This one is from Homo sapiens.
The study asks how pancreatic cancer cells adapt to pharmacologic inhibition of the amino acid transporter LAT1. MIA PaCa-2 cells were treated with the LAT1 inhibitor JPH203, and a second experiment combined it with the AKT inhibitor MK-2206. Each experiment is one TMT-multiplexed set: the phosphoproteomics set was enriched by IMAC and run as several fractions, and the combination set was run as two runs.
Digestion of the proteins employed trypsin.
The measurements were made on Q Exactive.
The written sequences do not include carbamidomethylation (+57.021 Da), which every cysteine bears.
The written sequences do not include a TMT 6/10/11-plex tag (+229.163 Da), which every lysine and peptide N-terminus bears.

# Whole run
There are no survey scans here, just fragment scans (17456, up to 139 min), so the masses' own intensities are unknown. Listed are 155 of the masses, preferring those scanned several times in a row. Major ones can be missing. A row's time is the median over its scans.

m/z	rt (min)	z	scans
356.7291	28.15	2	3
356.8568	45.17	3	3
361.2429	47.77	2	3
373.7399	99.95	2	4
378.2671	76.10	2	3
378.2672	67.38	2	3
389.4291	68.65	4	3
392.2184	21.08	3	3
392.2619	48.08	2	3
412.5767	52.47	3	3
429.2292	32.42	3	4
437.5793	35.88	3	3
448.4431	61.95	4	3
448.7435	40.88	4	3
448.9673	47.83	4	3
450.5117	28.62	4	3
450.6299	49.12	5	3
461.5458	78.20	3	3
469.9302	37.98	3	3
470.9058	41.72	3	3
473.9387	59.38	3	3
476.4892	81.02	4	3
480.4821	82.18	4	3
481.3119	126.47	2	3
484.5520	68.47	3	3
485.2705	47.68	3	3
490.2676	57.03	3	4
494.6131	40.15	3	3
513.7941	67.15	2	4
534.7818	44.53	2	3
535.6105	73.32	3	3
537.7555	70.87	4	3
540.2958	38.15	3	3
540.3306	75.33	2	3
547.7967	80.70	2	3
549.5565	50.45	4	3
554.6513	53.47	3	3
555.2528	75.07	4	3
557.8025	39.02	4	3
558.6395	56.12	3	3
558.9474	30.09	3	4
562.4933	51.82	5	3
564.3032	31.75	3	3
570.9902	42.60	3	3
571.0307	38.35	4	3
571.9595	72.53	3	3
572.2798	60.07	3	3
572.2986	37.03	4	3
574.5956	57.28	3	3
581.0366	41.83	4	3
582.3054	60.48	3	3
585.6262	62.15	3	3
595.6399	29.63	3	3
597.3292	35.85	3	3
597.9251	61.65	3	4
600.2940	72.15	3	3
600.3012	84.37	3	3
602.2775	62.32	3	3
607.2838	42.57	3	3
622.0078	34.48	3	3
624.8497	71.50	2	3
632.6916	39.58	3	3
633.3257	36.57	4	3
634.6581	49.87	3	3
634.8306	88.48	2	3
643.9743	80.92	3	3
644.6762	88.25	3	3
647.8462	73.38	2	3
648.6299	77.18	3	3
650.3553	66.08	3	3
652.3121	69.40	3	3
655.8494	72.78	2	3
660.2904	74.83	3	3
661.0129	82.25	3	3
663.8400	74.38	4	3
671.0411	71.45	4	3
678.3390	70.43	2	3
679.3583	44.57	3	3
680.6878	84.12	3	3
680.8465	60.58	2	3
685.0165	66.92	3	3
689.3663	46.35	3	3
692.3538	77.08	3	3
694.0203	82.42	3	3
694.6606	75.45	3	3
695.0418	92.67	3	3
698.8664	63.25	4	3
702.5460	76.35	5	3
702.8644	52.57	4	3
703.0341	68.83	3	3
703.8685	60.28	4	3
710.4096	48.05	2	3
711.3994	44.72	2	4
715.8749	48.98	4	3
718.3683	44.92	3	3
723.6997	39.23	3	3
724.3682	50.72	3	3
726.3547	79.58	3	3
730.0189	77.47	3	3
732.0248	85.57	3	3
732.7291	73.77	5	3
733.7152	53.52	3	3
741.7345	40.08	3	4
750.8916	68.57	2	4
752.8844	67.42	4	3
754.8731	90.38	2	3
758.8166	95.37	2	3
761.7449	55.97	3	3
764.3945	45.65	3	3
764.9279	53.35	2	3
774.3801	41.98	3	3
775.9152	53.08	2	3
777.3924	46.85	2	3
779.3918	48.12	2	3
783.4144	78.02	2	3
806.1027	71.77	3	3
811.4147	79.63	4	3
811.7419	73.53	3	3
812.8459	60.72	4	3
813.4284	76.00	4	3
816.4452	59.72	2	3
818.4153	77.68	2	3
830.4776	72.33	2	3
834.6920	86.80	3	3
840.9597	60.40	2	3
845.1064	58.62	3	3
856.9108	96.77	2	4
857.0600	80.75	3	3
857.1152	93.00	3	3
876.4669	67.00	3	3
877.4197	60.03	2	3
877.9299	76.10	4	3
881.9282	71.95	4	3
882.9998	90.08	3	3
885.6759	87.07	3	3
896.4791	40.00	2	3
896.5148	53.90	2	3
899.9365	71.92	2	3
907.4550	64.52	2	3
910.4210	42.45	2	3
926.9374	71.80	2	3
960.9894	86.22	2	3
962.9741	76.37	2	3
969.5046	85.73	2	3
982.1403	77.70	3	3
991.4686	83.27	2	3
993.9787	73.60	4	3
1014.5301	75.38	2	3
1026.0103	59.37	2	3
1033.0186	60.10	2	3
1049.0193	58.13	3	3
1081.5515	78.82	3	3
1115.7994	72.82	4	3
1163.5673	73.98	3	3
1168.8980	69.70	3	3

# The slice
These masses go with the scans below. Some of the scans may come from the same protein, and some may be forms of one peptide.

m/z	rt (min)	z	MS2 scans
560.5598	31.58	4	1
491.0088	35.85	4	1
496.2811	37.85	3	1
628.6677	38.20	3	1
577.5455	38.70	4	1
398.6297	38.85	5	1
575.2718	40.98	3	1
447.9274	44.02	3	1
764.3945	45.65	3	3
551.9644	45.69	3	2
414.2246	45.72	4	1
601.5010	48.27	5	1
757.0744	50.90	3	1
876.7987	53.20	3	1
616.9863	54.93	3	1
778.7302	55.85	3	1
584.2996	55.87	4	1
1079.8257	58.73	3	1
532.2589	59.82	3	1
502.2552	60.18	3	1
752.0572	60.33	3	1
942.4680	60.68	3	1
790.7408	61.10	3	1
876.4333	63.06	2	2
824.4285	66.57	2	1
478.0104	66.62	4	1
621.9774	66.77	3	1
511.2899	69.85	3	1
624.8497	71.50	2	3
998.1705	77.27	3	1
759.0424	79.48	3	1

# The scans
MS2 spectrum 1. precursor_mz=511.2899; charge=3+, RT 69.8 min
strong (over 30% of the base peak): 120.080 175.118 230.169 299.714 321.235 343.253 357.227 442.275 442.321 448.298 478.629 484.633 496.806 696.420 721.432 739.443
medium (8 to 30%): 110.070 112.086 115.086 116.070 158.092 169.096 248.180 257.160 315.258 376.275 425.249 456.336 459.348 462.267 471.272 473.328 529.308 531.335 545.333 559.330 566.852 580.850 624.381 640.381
Call: LVRDPLS(ph)PAVR
Confidence: very strong
Other contenders: none close
Peak annotations:
112.09 → imm(R-NH3)
158.09 → y1-NH3
169.10 → int PA
175.12 → y1
230.17 → tag ion
257.16 → y2-NH3
299.71 → b3^2+
315.26 → a1
343.25 → b1
357.23 → b4^2+
425.25 → y4-NH3
442.28 → y4
442.32 → b2
478.63 → precursor-H3PO4^3+
496.81 → b7-H3PO4^2+
545.33 → b8-H3PO4^2+
580.85 → b9-H3PO4^2+
624.38 → y6-H3PO4
696.42 → b4-NH3
721.43 → y7-H3PO4

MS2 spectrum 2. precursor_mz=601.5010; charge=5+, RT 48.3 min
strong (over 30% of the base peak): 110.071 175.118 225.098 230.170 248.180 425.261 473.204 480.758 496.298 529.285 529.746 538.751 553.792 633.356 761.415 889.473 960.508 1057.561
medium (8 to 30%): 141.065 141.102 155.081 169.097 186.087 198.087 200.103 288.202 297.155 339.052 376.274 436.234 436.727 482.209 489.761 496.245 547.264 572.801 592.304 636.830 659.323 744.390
Call: SHSS(ph)PASLQLGTGAGAAGSPAQQHAHLR
Confidence: weak
Other contenders: S(ph)HSSPASLQLGTGAGAAGSPAQQHAHLR [weak]; SHS(ph)SPASLQLGTGAGAAGSPAQQHAHLR [very weak]
Peak annotations, taking the likeliest candidate:
110.07 → imm(H)
141.10 → int PA-CO
169.10 → int PA
175.12 → y1
186.09 → int GAG
200.10 → int AQ
225.10 → int HS
230.17 → tag ion
288.20 → y2
297.16 → int PAQ
425.26 → y3
436.73 → y7-NH3^2+
473.20 → b7-H2O^2+
480.76 → y8^2+
482.21 → b7^2+
489.76 → b8-H3PO4^2+
496.30 → y4
529.29 → y9^2+
529.75 → b8-H2O^2+
538.75 → b8^2+
553.79 → b9-H3PO4^2+
572.80 → y10^2+
592.30 → y11-H2O^2+
633.36 → y5
636.83 → y12^2+
659.32 → b10^2+
744.39 → y6-NH3
761.42 → y6
889.47 → y7
960.51 → y8
1057.56 → y9

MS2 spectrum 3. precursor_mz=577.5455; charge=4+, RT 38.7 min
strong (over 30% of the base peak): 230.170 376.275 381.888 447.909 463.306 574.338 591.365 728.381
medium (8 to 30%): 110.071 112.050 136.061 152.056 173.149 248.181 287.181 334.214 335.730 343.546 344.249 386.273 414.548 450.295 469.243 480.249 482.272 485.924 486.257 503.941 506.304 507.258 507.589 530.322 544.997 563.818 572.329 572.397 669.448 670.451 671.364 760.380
Call: RSKS(ph)EDM(ox)DNVQSK
Confidence: weak
Other contenders: RS(ph)KSEDM(ox)DNVQSK [weak]
Peak annotations, taking the likeliest candidate:
230.17 → tag ion
287.18 → y3-H2O^2+
376.28 → y1
386.27 → b1
414.55 → b6^3+
450.30 → b4-H3PO4^2+
463.31 → y2
572.33 → b6-H3PO4^2+
574.34 → y3-NH3
591.37 → y3
760.38 → b9-H3PO4^2+

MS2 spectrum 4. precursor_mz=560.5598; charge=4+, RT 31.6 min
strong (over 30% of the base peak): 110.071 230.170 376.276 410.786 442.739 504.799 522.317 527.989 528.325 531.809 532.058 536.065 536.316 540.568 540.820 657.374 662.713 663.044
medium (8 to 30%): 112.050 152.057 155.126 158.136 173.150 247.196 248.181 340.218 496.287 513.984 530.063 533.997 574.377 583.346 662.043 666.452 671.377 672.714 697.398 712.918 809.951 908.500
Call: no reliable match

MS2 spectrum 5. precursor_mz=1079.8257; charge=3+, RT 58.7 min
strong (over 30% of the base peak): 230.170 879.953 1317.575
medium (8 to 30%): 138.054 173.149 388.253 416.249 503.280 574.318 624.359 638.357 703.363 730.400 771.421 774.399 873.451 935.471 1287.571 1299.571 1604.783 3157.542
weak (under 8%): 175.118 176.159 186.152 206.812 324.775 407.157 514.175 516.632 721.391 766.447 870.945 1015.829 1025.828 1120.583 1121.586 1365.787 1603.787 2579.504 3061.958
Call: WSAEASGKPSPSDPGS(ph)GTATMM(ox)NSSSR
Confidence: very weak
Other contenders: WSAEASGKPSPSDPGS(ph)GTATM(ox)MNSSSR [very weak]; WSAEASGKPSPSDPGSGTATM(ox)MNS(ph)SSR [very weak]; WSAEASGKPSPSDPGSGTAT(ph)M(ox)MNSSSR [very weak]
Peak annotations, taking the likeliest candidate:
175.12 → y1
230.17 → tag ion
388.25 → a1
416.25 → b1
503.28 → b2
574.32 → b3
638.36 → b8^2+
703.36 → b4
721.39 → b10-H2O^2+
730.40 → b10^2+
774.40 → b5
870.95 → b13-H2O^2+
879.95 → b13^2+

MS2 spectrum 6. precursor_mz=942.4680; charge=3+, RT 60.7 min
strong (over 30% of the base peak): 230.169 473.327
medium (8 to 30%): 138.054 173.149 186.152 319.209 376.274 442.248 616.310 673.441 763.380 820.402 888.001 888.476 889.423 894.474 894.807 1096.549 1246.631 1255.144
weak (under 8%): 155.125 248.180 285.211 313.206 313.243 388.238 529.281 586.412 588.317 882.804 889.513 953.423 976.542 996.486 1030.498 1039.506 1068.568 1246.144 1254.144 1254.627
Call: M(ox)ESSFGS(ph)PSKQESSESLPK
Confidence: weak
Other contenders: M(ox)ES(ph)SFGSPSKQESSESLPK [very weak]; M(ox)ESS(ph)FGSPSKQESSESLPK [very weak]
Peak annotations, taking the likeliest candidate:
230.17 → tag ion
376.27 → y1
442.25 → b2-CH4SO
473.33 → y2
529.28 → b3-CH4SO
586.41 → y3
616.31 → b4-CH4SO
673.44 → y4
763.38 → b5-CH4SO
820.40 → b6-CH4SO
888.00 → y12^2+
889.51 → y6
953.42 → b7-H3PO4
976.54 → y7

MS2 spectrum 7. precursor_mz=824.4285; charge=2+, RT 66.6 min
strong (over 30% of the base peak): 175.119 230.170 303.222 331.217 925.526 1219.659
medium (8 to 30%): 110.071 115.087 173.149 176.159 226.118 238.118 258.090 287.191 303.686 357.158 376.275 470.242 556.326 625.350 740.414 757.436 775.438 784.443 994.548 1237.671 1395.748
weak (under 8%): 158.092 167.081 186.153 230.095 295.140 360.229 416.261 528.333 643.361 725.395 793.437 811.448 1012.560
Call: TPQS(ph)PAPCVLLR
Confidence: strong
Other contenders: none close
Peak annotations:
158.09 → y1-NH3
175.12 → y1
226.12 → int PQ
230.10 → int PC-CO
230.17 → tag ion
258.09 → int PC
303.22 → a1
331.22 → b1
357.16 → int PCV
470.24 → int PCVL
528.33 → a3
556.33 → b3
625.35 → b4-H3PO4
643.36 → y5-NH3
740.41 → y6-NH3
757.44 → y6
775.44 → precursor-H3PO4^2+
793.44 → b6-H3PO4
811.45 → y7-NH3
925.53 → y8
994.55 → y9-H3PO4
1219.66 → y11-H3PO4

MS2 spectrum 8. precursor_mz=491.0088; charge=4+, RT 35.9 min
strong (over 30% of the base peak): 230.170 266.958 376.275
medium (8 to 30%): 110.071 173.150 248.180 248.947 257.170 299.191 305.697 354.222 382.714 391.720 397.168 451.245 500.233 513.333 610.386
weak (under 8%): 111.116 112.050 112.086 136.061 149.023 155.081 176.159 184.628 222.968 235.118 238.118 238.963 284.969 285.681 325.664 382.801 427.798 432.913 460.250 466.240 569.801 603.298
Call: S(ph)PRPDHPGTPPHK
Confidence: very strong
Other contenders: none close
Peak annotations:
110.07 → imm(H)
112.09 → imm(R-NH3)
230.17 → tag ion
257.17 → y2^2+
305.70 → y3^2+
325.66 → b3^2+
354.22 → y4^2+
376.28 → y1
382.71 → b5-H3PO4^2+
397.17 → b1
451.25 → b6-H3PO4^2+
466.24 → int PRPD
500.23 → b6^2+
513.33 → y2
603.30 → int PRPDH
610.39 → y3

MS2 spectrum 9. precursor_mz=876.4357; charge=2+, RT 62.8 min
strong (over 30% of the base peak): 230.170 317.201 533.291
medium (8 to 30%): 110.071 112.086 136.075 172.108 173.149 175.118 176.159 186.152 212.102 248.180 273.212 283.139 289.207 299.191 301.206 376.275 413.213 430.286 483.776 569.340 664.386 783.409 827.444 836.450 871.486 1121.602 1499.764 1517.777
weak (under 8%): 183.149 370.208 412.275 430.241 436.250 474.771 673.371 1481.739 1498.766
Call: SFS(ph)PLQPGQAPTGR
Confidence: strong
Other contenders: none close
Peak annotations:
112.09 → imm(R-NH3)
175.12 → y1
230.17 → tag ion
283.14 → int QPG
289.21 → a1
317.20 → b1
413.21 → y4-NH3
430.24 → y4
533.29 → b3-H3PO4
783.41 → y8
827.44 → precursor-H3PO4^2+
871.49 → b6-H3PO4
1121.60 → y11

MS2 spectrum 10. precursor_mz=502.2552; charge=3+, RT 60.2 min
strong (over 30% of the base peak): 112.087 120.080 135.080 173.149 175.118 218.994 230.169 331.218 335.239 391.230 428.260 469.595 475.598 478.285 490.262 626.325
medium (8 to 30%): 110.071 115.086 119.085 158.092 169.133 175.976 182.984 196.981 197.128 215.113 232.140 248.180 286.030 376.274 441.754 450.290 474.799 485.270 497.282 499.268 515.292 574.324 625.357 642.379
Call: TFFRES(ph)PVGR
Confidence: very strong
Other contenders: none close
Peak annotations:
112.09 → imm(R-NH3)
120.08 → imm(F)
158.09 → y1-NH3
169.13 → int PV-CO
175.12 → y1
197.13 → int PV
215.11 → y2-NH3
230.17 → tag ion
232.14 → y2
331.22 → b1
391.23 → b4^2+
428.26 → y4
450.29 → a2
469.60 → precursor-H3PO4^3+
478.29 → b2
490.26 → b6-H3PO4^2+
497.28 → y5-H3PO4
625.36 → b3
626.33 → y6-H3PO4

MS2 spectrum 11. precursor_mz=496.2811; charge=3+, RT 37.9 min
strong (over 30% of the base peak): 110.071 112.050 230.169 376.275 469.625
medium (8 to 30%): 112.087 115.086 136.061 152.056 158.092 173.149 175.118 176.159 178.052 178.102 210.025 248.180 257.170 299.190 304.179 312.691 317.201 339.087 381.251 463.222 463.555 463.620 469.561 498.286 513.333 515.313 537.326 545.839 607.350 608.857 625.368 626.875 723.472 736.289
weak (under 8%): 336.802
Call: S(ph)PGGRPIHK
Confidence: very strong
Other contenders: none close
Peak annotations:
110.07 → imm(H)
112.09 → imm(R-NH3)
230.17 → tag ion
257.17 → y2^2+
376.28 → y1
463.62 → precursor-H3PO4^3+
513.33 → y2
537.33 → y8-NH3^2+
545.84 → y8^2+
723.47 → y4

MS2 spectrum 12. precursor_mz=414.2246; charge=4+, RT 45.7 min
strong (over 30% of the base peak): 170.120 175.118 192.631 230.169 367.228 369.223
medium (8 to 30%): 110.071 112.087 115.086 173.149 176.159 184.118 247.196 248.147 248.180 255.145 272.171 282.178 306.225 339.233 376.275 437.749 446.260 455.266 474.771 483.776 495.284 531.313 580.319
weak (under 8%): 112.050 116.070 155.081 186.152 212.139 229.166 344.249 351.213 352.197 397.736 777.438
Call: HQLGPSLRS(ph)PPR
Confidence: strong
Other contenders: HQLGPS(ph)LRSPPR [very weak]
Peak annotations, taking the likeliest candidate:
110.07 → imm(H)
112.09 → imm(R-NH3)
155.08 → int GP
175.12 → y1
184.12 → b1^2+
230.17 → tag ion
248.15 → b2^2+
255.15 → y2-NH3
272.17 → y2
339.23 → a1
351.21 → y3-H2O
352.20 → y3-NH3
367.23 → b1
369.22 → y3
397.74 → y7-H3PO4^2+
446.26 → y8-H3PO4^2+
474.77 → y9-H3PO4^2+
495.28 → b2
531.31 → y10-H3PO4^2+

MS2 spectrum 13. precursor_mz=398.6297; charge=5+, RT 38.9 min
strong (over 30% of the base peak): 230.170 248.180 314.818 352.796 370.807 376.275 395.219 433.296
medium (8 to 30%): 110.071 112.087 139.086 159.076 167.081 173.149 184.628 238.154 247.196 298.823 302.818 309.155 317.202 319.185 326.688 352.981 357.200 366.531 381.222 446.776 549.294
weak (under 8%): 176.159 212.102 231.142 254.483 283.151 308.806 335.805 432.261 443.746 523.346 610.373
Call: RHEHPPNPPVS(-h2o)PGK
Confidence: very weak
Other contenders: none close
Peak annotations:
110.07 → imm(H)
112.09 → imm(R-NH3)
230.17 → tag ion
309.16 → int PPN
326.69 → b3^2+
366.53 → b7^3+
376.28 → y1
395.22 → b4^2+
433.30 → y2
443.75 → b5^2+
446.78 → y7^2+
549.29 → b7^2+

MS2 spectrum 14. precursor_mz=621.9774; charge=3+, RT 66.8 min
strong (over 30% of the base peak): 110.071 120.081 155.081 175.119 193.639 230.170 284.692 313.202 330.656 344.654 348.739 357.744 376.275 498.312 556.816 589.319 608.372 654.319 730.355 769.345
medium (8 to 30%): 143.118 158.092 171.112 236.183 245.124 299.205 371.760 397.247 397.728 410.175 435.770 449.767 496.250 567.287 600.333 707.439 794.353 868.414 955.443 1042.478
Call: RLS(ph)GVSSVDSAFSSR
Confidence: very strong
Other contenders: none close
Peak annotations:
120.08 → imm(F)
158.09 → y1-NH3
175.12 → y1
193.64 → b1^2+
230.17 → tag ion
245.12 → y2-NH3
284.69 → b3-H3PO4^2+
313.20 → b4-H3PO4^2+
449.77 → b7-H3PO4^2+
496.25 → y4
556.82 → b9-H3PO4^2+
567.29 → y5
589.32 → precursor-H3PO4^3+
600.33 → b10-H3PO4^2+
654.32 → y6
769.35 → y7
868.41 → y8
955.44 → y9
1042.48 → y10

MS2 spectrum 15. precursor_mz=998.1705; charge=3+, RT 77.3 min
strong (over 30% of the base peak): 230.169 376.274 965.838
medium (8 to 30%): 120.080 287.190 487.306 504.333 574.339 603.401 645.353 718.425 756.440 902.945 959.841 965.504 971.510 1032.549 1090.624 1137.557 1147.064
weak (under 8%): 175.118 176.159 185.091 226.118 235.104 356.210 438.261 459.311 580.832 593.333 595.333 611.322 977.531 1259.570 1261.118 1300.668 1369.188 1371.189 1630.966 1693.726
Call: GSLSLS(ph)FEREPSTSDLGTTDVQK
Confidence: strong
Other contenders: none close
Peak annotations:
120.08 → imm(F)
185.09 → int PS
230.17 → tag ion
287.19 → b1
356.21 → b2-H2O
376.27 → y1
459.31 → a3
487.31 → b3
504.33 → y2
574.34 → b4
603.40 → y3
718.43 → y4
756.44 → b6-H3PO4
902.95 → b15-H3PO4^2+
965.50 → precursor-H3PO4^3+
965.84 → precursor-H3PO4^3+ isotope
1032.55 → b8-H3PO4
1090.62 → y8

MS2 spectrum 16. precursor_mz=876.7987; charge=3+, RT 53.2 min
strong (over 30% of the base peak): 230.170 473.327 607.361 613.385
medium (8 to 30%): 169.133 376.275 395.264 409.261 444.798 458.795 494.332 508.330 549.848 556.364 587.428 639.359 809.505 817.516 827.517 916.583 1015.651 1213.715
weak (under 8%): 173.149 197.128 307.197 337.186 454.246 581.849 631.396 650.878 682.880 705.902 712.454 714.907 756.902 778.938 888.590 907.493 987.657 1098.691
Call: KTEVVM(ox)N(deam)SQQTPVGT(ph)PK
Confidence: strong
Other contenders: none close
Peak annotations:
169.13 → int PV-CO
197.13 → int PV
230.17 → tag ion
307.20 → y4-H3PO4^2+
376.28 → y1
409.26 → b3^2+
454.25 → y6^2+
458.80 → b4^2+
473.33 → y2
508.33 → b5^2+
556.36 → y3-H3PO4
581.85 → b6^2+
587.43 → b1
613.39 → y4-H3PO4
639.36 → b7^2+
682.88 → b8^2+
712.45 → y5-H3PO4
809.51 → y6-H3PO4
817.52 → b3
888.59 → a4
916.58 → b4
987.66 → a5
1015.65 → b5
1098.69 → b6-CH4SO
1213.72 → b7-CH4SO

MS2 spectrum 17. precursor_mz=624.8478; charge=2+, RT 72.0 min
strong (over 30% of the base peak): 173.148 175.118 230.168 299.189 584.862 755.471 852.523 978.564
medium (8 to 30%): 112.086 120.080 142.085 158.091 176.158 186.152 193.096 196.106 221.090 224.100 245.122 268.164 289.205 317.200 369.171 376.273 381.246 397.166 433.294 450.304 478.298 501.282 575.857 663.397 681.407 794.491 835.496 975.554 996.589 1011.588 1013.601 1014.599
Call: S(ph)PPLGLISR
Confidence: very strong
Other contenders: none close
Peak annotations:
112.09 → imm(R-NH3)
158.09 → y1-NH3
175.12 → y1
230.17 → tag ion
245.12 → y2-NH3
268.16 → int PLG
369.17 → a1
397.17 → b1
575.86 → precursor-H3PO4^2+
663.40 → b5-H3PO4
755.47 → y7
835.50 → y8-NH3
852.52 → y8

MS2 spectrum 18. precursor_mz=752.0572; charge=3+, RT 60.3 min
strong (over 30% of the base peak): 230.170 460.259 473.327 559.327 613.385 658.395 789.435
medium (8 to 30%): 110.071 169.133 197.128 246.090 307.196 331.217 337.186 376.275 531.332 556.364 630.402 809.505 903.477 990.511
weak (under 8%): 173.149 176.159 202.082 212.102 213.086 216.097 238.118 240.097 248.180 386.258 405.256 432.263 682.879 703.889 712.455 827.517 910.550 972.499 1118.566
Call: TEVVMNSQQTPVGT(ph)PK
Confidence: very strong
Other contenders: none close
Peak annotations:
169.13 → int PV-CO
197.13 → int PV
202.08 → int NS
216.10 → int SQ
230.17 → tag ion
246.09 → int MN
307.20 → y4-H3PO4^2+
331.22 → b1
376.28 → y1
405.26 → y6-H3PO4^2+
432.26 → a2
460.26 → b2
473.33 → y2
531.33 → a3
556.36 → y3-H3PO4
559.33 → b3
613.39 → y4-H3PO4
630.40 → a4
658.40 → b4
712.46 → y5-H3PO4
789.44 → b5
809.51 → y6-H3PO4
903.48 → b6
910.55 → y7-H3PO4
972.50 → b7-H2O
990.51 → b7
1118.57 → b8

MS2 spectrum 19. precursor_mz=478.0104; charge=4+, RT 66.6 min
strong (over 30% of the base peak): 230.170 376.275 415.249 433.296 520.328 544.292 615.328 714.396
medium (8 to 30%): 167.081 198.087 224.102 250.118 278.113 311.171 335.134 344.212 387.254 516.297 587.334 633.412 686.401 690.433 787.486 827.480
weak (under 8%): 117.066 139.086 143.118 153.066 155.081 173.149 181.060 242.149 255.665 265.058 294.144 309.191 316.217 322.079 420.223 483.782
Call: NAEAVLQS(ph)PGLSGK
Confidence: very strong
Other contenders: none close
Peak annotations:
155.08 → int PG
230.17 → tag ion
242.15 → int LQ
265.06 → int S(ph)P
316.22 → a1
322.08 → int S(ph)PG
344.21 → b1
376.28 → y1
387.25 → a2
415.25 → b2
433.30 → y2
516.30 → a3
520.33 → y3
544.29 → b3
587.33 → a4
615.33 → b4
633.41 → y4
686.40 → a5
690.43 → y5
714.40 → b5
787.49 → y6
827.48 → b6

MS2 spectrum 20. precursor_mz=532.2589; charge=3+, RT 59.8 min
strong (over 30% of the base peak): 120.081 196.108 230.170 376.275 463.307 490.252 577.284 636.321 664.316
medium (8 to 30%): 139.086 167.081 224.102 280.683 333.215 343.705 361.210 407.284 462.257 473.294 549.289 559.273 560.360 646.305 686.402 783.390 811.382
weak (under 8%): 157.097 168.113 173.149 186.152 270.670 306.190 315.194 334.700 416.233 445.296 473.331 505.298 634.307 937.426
Call: MESSFGS(ph)PSK
Confidence: very strong
Other contenders: none close
Peak annotations:
120.08 → imm(F)
230.17 → tag ion
280.68 → y3^2+
315.19 → y4-H3PO4^2+
333.22 → a1
343.71 → y5-H3PO4^2+
361.21 → b1
376.28 → y1
445.30 → y2-H2O
462.26 → a2
463.31 → y2
490.25 → b2
549.29 → a3
559.27 → b3-H2O
560.36 → y3
577.28 → b3
636.32 → a4
646.31 → b4-H2O
664.32 → b4
686.40 → y5-H3PO4
783.39 → a5
811.38 → b5
937.43 → b7-H3PO4

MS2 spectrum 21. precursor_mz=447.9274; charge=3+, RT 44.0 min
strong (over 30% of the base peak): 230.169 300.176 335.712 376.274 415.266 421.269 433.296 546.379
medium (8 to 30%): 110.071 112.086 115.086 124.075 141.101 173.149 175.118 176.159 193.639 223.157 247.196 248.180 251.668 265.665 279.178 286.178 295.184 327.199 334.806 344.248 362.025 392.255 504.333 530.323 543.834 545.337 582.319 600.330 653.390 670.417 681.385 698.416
Call: RSGS(ph)VIGK
Confidence: very strong
Other contenders: none close
Peak annotations:
112.09 → imm(R-NH3)
193.64 → b1^2+
230.17 → tag ion
265.67 → b3^2+
300.18 → b4-H3PO4^2+
376.27 → y1
415.27 → precursor-H3PO4^3+
433.30 → y2
530.32 → b3
546.38 → y3
698.42 → b5-H3PO4

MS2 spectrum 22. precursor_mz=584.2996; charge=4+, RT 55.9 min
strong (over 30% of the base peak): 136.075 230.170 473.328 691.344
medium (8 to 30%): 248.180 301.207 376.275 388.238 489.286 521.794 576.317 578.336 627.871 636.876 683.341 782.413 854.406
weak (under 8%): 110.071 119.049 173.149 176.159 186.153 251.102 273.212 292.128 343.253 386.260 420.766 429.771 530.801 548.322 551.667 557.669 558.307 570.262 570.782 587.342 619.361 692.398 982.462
Call: ASTSDYQVISDRQT(ph)PK
Confidence: moderate
Other contenders: ASTSDYQVIS(ph)DRQTPK [very weak]
Peak annotations, taking the likeliest candidate:
136.08 → imm(Y)
230.17 → tag ion
273.21 → a1
292.13 → int YQ
301.21 → b1
376.28 → y1
388.24 → b2
420.77 → y5-H3PO4^2+
473.33 → y2
489.29 → b3
521.79 → y7-H3PO4^2+
548.32 → a4
558.31 → b4-H2O
570.78 → y7^2+
576.32 → b4
578.34 → y8-H3PO4^2+
627.87 → y9-H3PO4^2+
691.34 → b5
854.41 → b6
982.46 → b7

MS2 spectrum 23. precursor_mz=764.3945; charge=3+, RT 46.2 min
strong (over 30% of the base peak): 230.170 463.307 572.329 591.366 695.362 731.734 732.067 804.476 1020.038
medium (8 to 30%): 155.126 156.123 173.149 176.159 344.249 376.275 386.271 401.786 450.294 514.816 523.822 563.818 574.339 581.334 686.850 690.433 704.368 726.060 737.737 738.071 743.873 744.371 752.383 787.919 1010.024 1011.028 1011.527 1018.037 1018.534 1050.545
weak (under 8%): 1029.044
Call: RSKS(ph)EDMDNVQSK
Confidence: moderate
Other contenders: RS(ph)KSEDMDNVQSK [very weak]
Peak annotations, taking the likeliest candidate:
230.17 → tag ion
376.28 → y1
386.27 → b1
450.29 → b4-H3PO4^2+
463.31 → y2
514.82 → b5-H3PO4^2+
572.33 → b6-H3PO4^2+
574.34 → y3-NH3
591.37 → y3
690.43 → y4
695.36 → b8-H3PO4^2+
731.73 → precursor-H3PO4^3+
732.07 → precursor-H3PO4^3+ isotope
752.38 → b9-H3PO4^2+
804.48 → y5
1050.55 → y7

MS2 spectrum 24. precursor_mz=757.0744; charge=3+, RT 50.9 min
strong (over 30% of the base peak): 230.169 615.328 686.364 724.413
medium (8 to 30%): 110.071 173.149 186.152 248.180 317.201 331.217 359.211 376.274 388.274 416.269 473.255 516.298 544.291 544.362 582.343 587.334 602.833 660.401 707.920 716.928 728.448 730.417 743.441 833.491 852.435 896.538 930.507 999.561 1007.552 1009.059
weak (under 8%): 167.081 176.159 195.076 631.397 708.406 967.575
Call: ENAAAPS(ph)PVRAPAPSPAK
Confidence: very strong
Other contenders: none close
Peak annotations:
230.17 → tag ion
331.22 → a1
359.21 → b1
376.27 → y1
473.26 → b2
516.30 → a3
544.29 → b3
544.36 → y3
587.33 → a4
602.83 → b10-H3PO4^2+
615.33 → b4
631.40 → y4
660.40 → y11^2+
686.36 → b5
724.41 → precursor-H3PO4^3+
728.45 → y5
743.44 → y13-H3PO4^2+
852.44 → b7-H3PO4
896.54 → y7
967.58 → y8

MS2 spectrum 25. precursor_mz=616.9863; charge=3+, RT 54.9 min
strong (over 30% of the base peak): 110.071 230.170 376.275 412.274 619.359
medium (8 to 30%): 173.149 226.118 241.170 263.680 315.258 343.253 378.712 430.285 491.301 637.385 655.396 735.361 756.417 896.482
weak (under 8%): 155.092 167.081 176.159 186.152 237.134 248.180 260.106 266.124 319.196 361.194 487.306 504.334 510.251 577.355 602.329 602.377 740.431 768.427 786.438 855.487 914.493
Call: LS(ph)PQMQVHQDK
Confidence: very strong
Other contenders: none close
Peak annotations:
110.07 → imm(H)
226.12 → int PQ
230.17 → tag ion
237.13 → int VH
260.11 → int QM
266.12 → int HQ
315.26 → a1
343.25 → b1
376.28 → y1
378.71 → y4^2+
412.27 → b2-H3PO4
491.30 → y2
510.25 → b2
602.33 → y3-NH3
619.36 → y3
637.39 → b4-H3PO4
735.36 → b4
756.42 → y4
768.43 → b5-H3PO4
855.49 → y5
896.48 → b6-H3PO4

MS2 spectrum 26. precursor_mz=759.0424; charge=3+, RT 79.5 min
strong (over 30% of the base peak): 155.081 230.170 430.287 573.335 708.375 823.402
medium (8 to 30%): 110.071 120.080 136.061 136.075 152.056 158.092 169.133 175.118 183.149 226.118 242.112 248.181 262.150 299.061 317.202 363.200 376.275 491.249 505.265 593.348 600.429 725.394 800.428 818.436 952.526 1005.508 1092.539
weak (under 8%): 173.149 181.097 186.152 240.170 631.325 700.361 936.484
Call: SIYDDISS(ph)PGLGSTPLTSR
Confidence: weak
Other contenders: SIYDDIS(ph)SPGLGSTPLTSR [very weak]; SIYDDISSPGLGST(ph)PLTSR [very weak]; SIYDDISSPGLGS(ph)TPLTSR [very weak]
Peak annotations, taking the likeliest candidate:
136.08 → imm(Y)
155.08 → int PG
158.09 → y1-NH3
175.12 → y1
230.17 → tag ion
262.15 → y2
317.20 → b1
363.20 → y3
430.29 → b2
573.34 → y5
593.35 → b3
708.38 → b4
800.43 → y8-H2O
818.44 → y8
823.40 → b5
936.48 → b6
1005.51 → b7-H2O
1092.54 → b8-H3PO4

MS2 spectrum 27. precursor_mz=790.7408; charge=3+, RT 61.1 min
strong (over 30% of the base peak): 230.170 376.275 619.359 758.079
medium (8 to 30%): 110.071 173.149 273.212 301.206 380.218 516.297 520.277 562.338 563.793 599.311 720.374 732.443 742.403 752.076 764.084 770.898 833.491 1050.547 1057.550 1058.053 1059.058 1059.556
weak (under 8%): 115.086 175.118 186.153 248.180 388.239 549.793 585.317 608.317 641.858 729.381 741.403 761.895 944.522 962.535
Call: ASQSRPNS(ph)SALETLGGEK
Confidence: moderate
Other contenders: ASQSRPNSS(ph)ALETLGGEK [very weak]
Peak annotations, taking the likeliest candidate:
230.17 → tag ion
273.21 → a1
301.21 → b1
376.28 → y1
380.22 → b5^2+
388.24 → b2
516.30 → b3
520.28 → b8-H3PO4^2+
562.34 → y3
563.79 → b9-H3PO4^2+
585.32 → b4-H2O
599.31 → b10-H3PO4^2+
619.36 → y4
720.37 → b12-H3PO4^2+
732.44 → y5
742.40 → b5-NH3
758.08 → precursor-H3PO4^3+
770.90 → b13-H3PO4^2+
833.49 → y6
944.52 → y7-H2O
962.54 → y7

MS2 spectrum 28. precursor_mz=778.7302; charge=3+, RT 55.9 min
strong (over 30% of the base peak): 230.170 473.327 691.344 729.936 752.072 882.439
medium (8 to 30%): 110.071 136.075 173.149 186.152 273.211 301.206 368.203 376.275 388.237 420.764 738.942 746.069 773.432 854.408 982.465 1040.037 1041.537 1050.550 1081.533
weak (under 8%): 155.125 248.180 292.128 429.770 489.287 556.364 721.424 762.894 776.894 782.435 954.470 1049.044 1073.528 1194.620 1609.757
Call: ASTSDYQVISDRQT(ph)PK
Confidence: very strong
Other contenders: none close
Peak annotations:
136.08 → imm(Y)
230.17 → tag ion
273.21 → a1
292.13 → int YQ
301.21 → b1
376.28 → y1
388.24 → b2
420.76 → y5-H3PO4^2+
473.33 → y2
489.29 → b3
556.36 → y3-H3PO4
691.34 → b5
746.07 → precursor-H3PO4^3+
773.43 → y11-H3PO4^2+
776.89 → b12^2+
854.41 → b6
882.44 → b14-H3PO4^2+
954.47 → a7
982.47 → b7
1081.53 → b8
1194.62 → b9

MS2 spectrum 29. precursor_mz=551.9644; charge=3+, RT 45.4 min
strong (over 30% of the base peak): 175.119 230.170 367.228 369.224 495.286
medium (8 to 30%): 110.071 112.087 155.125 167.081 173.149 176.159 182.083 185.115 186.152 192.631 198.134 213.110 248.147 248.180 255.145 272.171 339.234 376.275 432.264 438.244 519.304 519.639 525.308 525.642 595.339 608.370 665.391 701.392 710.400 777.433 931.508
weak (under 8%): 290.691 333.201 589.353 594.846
Same neutral mass as scan 12, at another charge and at about the same time. The peaks in common include scan 12's b1, b2, b2^2+, y1, y2 and y3.
Call: HQLGPSLRS(ph)PPR
Confidence: strong
Other contenders: none close
Peak annotations:
110.07 → imm(H)
112.09 → imm(R-NH3)
175.12 → y1
185.12 → y3^2+
230.17 → tag ion
248.15 → b2^2+
255.15 → y2-NH3
272.17 → y2
333.20 → b4^2+
339.23 → a1
367.23 → b1
369.22 → y3
438.24 → y4-H3PO4
495.29 → b2
519.30 → precursor-H3PO4^3+
519.64 → precursor-H3PO4^3+ isotope
595.34 → y11-H3PO4^2+
608.37 → b3
665.39 → b4

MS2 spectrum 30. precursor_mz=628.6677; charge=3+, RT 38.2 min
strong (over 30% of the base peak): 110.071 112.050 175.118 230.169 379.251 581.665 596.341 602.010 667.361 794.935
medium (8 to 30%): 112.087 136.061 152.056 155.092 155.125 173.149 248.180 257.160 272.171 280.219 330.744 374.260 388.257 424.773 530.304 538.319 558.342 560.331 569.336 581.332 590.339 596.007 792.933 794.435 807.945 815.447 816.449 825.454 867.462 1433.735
Call: KTS(ph)YAQHQQVR
Confidence: weak
Other contenders: KT(ph)SYAQHQQVR [very weak]; KTSY(ph)AQHQQVR [very weak]
Peak annotations, taking the likeliest candidate:
110.07 → imm(H)
112.09 → imm(R-NH3)
175.12 → y1
230.17 → tag ion
257.16 → y2-NH3
379.25 → b3-H3PO4^2+
530.30 → y4
560.33 → b6-H3PO4^2+
596.01 → precursor-H3PO4^3+
667.36 → y5

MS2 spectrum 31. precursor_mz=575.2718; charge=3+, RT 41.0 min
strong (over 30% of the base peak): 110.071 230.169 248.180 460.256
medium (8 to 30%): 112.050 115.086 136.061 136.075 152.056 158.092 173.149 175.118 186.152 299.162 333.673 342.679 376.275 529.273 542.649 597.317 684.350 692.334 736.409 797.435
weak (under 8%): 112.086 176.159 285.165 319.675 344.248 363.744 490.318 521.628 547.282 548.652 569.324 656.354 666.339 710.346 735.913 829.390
Call: TEHSLHYS(ph)PTSR
Confidence: weak
Other contenders: TEHSLHYSPTS(ph)R [very weak]; TEHSLHYSPT(ph)SR [very weak]
Peak annotations, taking the likeliest candidate:
110.07 → imm(H)
112.09 → imm(R-NH3)
136.08 → imm(Y)
158.09 → y1-NH3
175.12 → y1
230.17 → tag ion
299.16 → b3^2+
333.67 → b4-H2O^2+
342.68 → b4^2+
460.26 → b2
529.27 → y5-H3PO4
569.32 → a3
597.32 → b3
656.35 → a4
666.34 → b4-H2O
684.35 → b4
692.33 → y6-H3PO4
797.44 → b5
829.39 → y7-H3PO4

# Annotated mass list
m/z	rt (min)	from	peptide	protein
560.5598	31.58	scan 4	no label	-
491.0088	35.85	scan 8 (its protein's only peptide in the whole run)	S(ph)PRPDHPGTPPHK	WEE1 (rests on one peptide)
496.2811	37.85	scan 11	S(ph)PGGRPIHK	MTFR2
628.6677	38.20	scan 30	KTS(ph)YAQHQQVR (site uncertain)	RPS3A
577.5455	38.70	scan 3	RSKS(ph)EDM(ox)DNVQSK (site uncertain)	ATF7IP
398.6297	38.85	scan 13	RHEHPPNPPVS(-h2o)PGK (only a guess)	ATF7IP, if the peptide is right
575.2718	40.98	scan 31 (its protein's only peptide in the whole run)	TEHSLHYS(ph)PTSR (site uncertain)	BRCA2 (rests on one peptide)
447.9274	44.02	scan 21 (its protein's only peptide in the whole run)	RSGS(ph)VIGK	CRACR2A (rests on one peptide)
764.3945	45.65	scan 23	RSKS(ph)EDMDNVQSK (site uncertain)	ATF7IP
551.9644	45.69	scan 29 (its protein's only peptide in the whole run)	HQLGPSLRS(ph)PPR	KDM2B (rests on one peptide)
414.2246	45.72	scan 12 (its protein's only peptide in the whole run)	HQLGPSLRS(ph)PPR (site uncertain)	KDM2B (rests on one peptide)
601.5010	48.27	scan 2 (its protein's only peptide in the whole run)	SHSS(ph)PASLQLGTGAGAAGSPAQQHAHLR (site uncertain)	WWTR1 (rests on one peptide)
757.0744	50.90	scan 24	ENAAAPS(ph)PVRAPAPSPAK	PALM
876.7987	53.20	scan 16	KTEVVM(ox)N(deam)SQQTPVGT(ph)PK	PALM
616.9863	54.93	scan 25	LS(ph)PQMQVHQDK	BPTF
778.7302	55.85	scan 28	ASTSDYQVISDRQT(ph)PK	NUP35
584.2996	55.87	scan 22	ASTSDYQVISDRQT(ph)PK (site uncertain)	NUP35
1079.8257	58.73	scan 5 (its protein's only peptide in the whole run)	WSAEASGKPSPSDPGS(ph)GTATMM(ox)NSSSR (only a guess)	MIA3, if the peptide is right (rests on one peptide)
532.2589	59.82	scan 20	MESSFGS(ph)PSK	ATF7IP
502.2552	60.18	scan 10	TFFRES(ph)PVGR	PPHLN1
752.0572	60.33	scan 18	TEVVMNSQQTPVGT(ph)PK	PALM
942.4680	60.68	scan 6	M(ox)ESSFGS(ph)PSKQESSESLPK (site uncertain)	ATF7IP
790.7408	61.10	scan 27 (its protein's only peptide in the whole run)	ASQSRPNS(ph)SALETLGGEK (site uncertain)	STK10 (rests on one peptide)
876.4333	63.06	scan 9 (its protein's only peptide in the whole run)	SFS(ph)PLQPGQAPTGR	ATG9A (rests on one peptide)
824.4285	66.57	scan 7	TPQS(ph)PAPCVLLR	FHOD1
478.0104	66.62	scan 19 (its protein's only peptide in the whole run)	NAEAVLQS(ph)PGLSGK	FLII (rests on one peptide)
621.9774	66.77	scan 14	RLS(ph)GVSSVDSAFSSR	RIPK4
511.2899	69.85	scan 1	LVRDPLS(ph)PAVR	MTFR2
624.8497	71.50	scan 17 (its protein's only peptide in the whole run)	S(ph)PPLGLISR	MAP3K11 (rests on one peptide)
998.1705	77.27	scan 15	GSLSLS(ph)FEREPSTSDLGTTDVQK	RIPK4
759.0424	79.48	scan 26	SIYDDISS(ph)PGLGSTPLTSR (site uncertain)	NUP35

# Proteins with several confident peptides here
- Scans 1 and 11: 2 peptides of Mitochondrial fission regulator 2 (MTFR2, Q6P444). These scans cover residues 113-123 and 291-299 of its 385 residues.
- Scans 3, 6, 20 and 23: 3 peptides of Activating transcription factor 7-interacting protein 1 (ATF7IP, Q6VMQ6). These scans cover residues 471-489 and 556-568 of its 1270 residues. Scan 13 may belong here too.
- Scans 14 and 15: 2 peptides of Receptor-interacting serine/threonine-protein kinase 4 (RIPK4, P57078). These scans cover residues 418-455 of its 832 residues.
- Scans 16, 18 and 24: 3 peptides of Paralemmin-1 (PALM, O75781). These scans cover residues 110-127 and 131-147 of its 387 residues.
- Scans 22, 26 and 28: 2 peptides of Nucleoporin NUP35 (NUP35, Q8NFH5). These scans cover residues 93-111 and 295-310 of its 326 residues.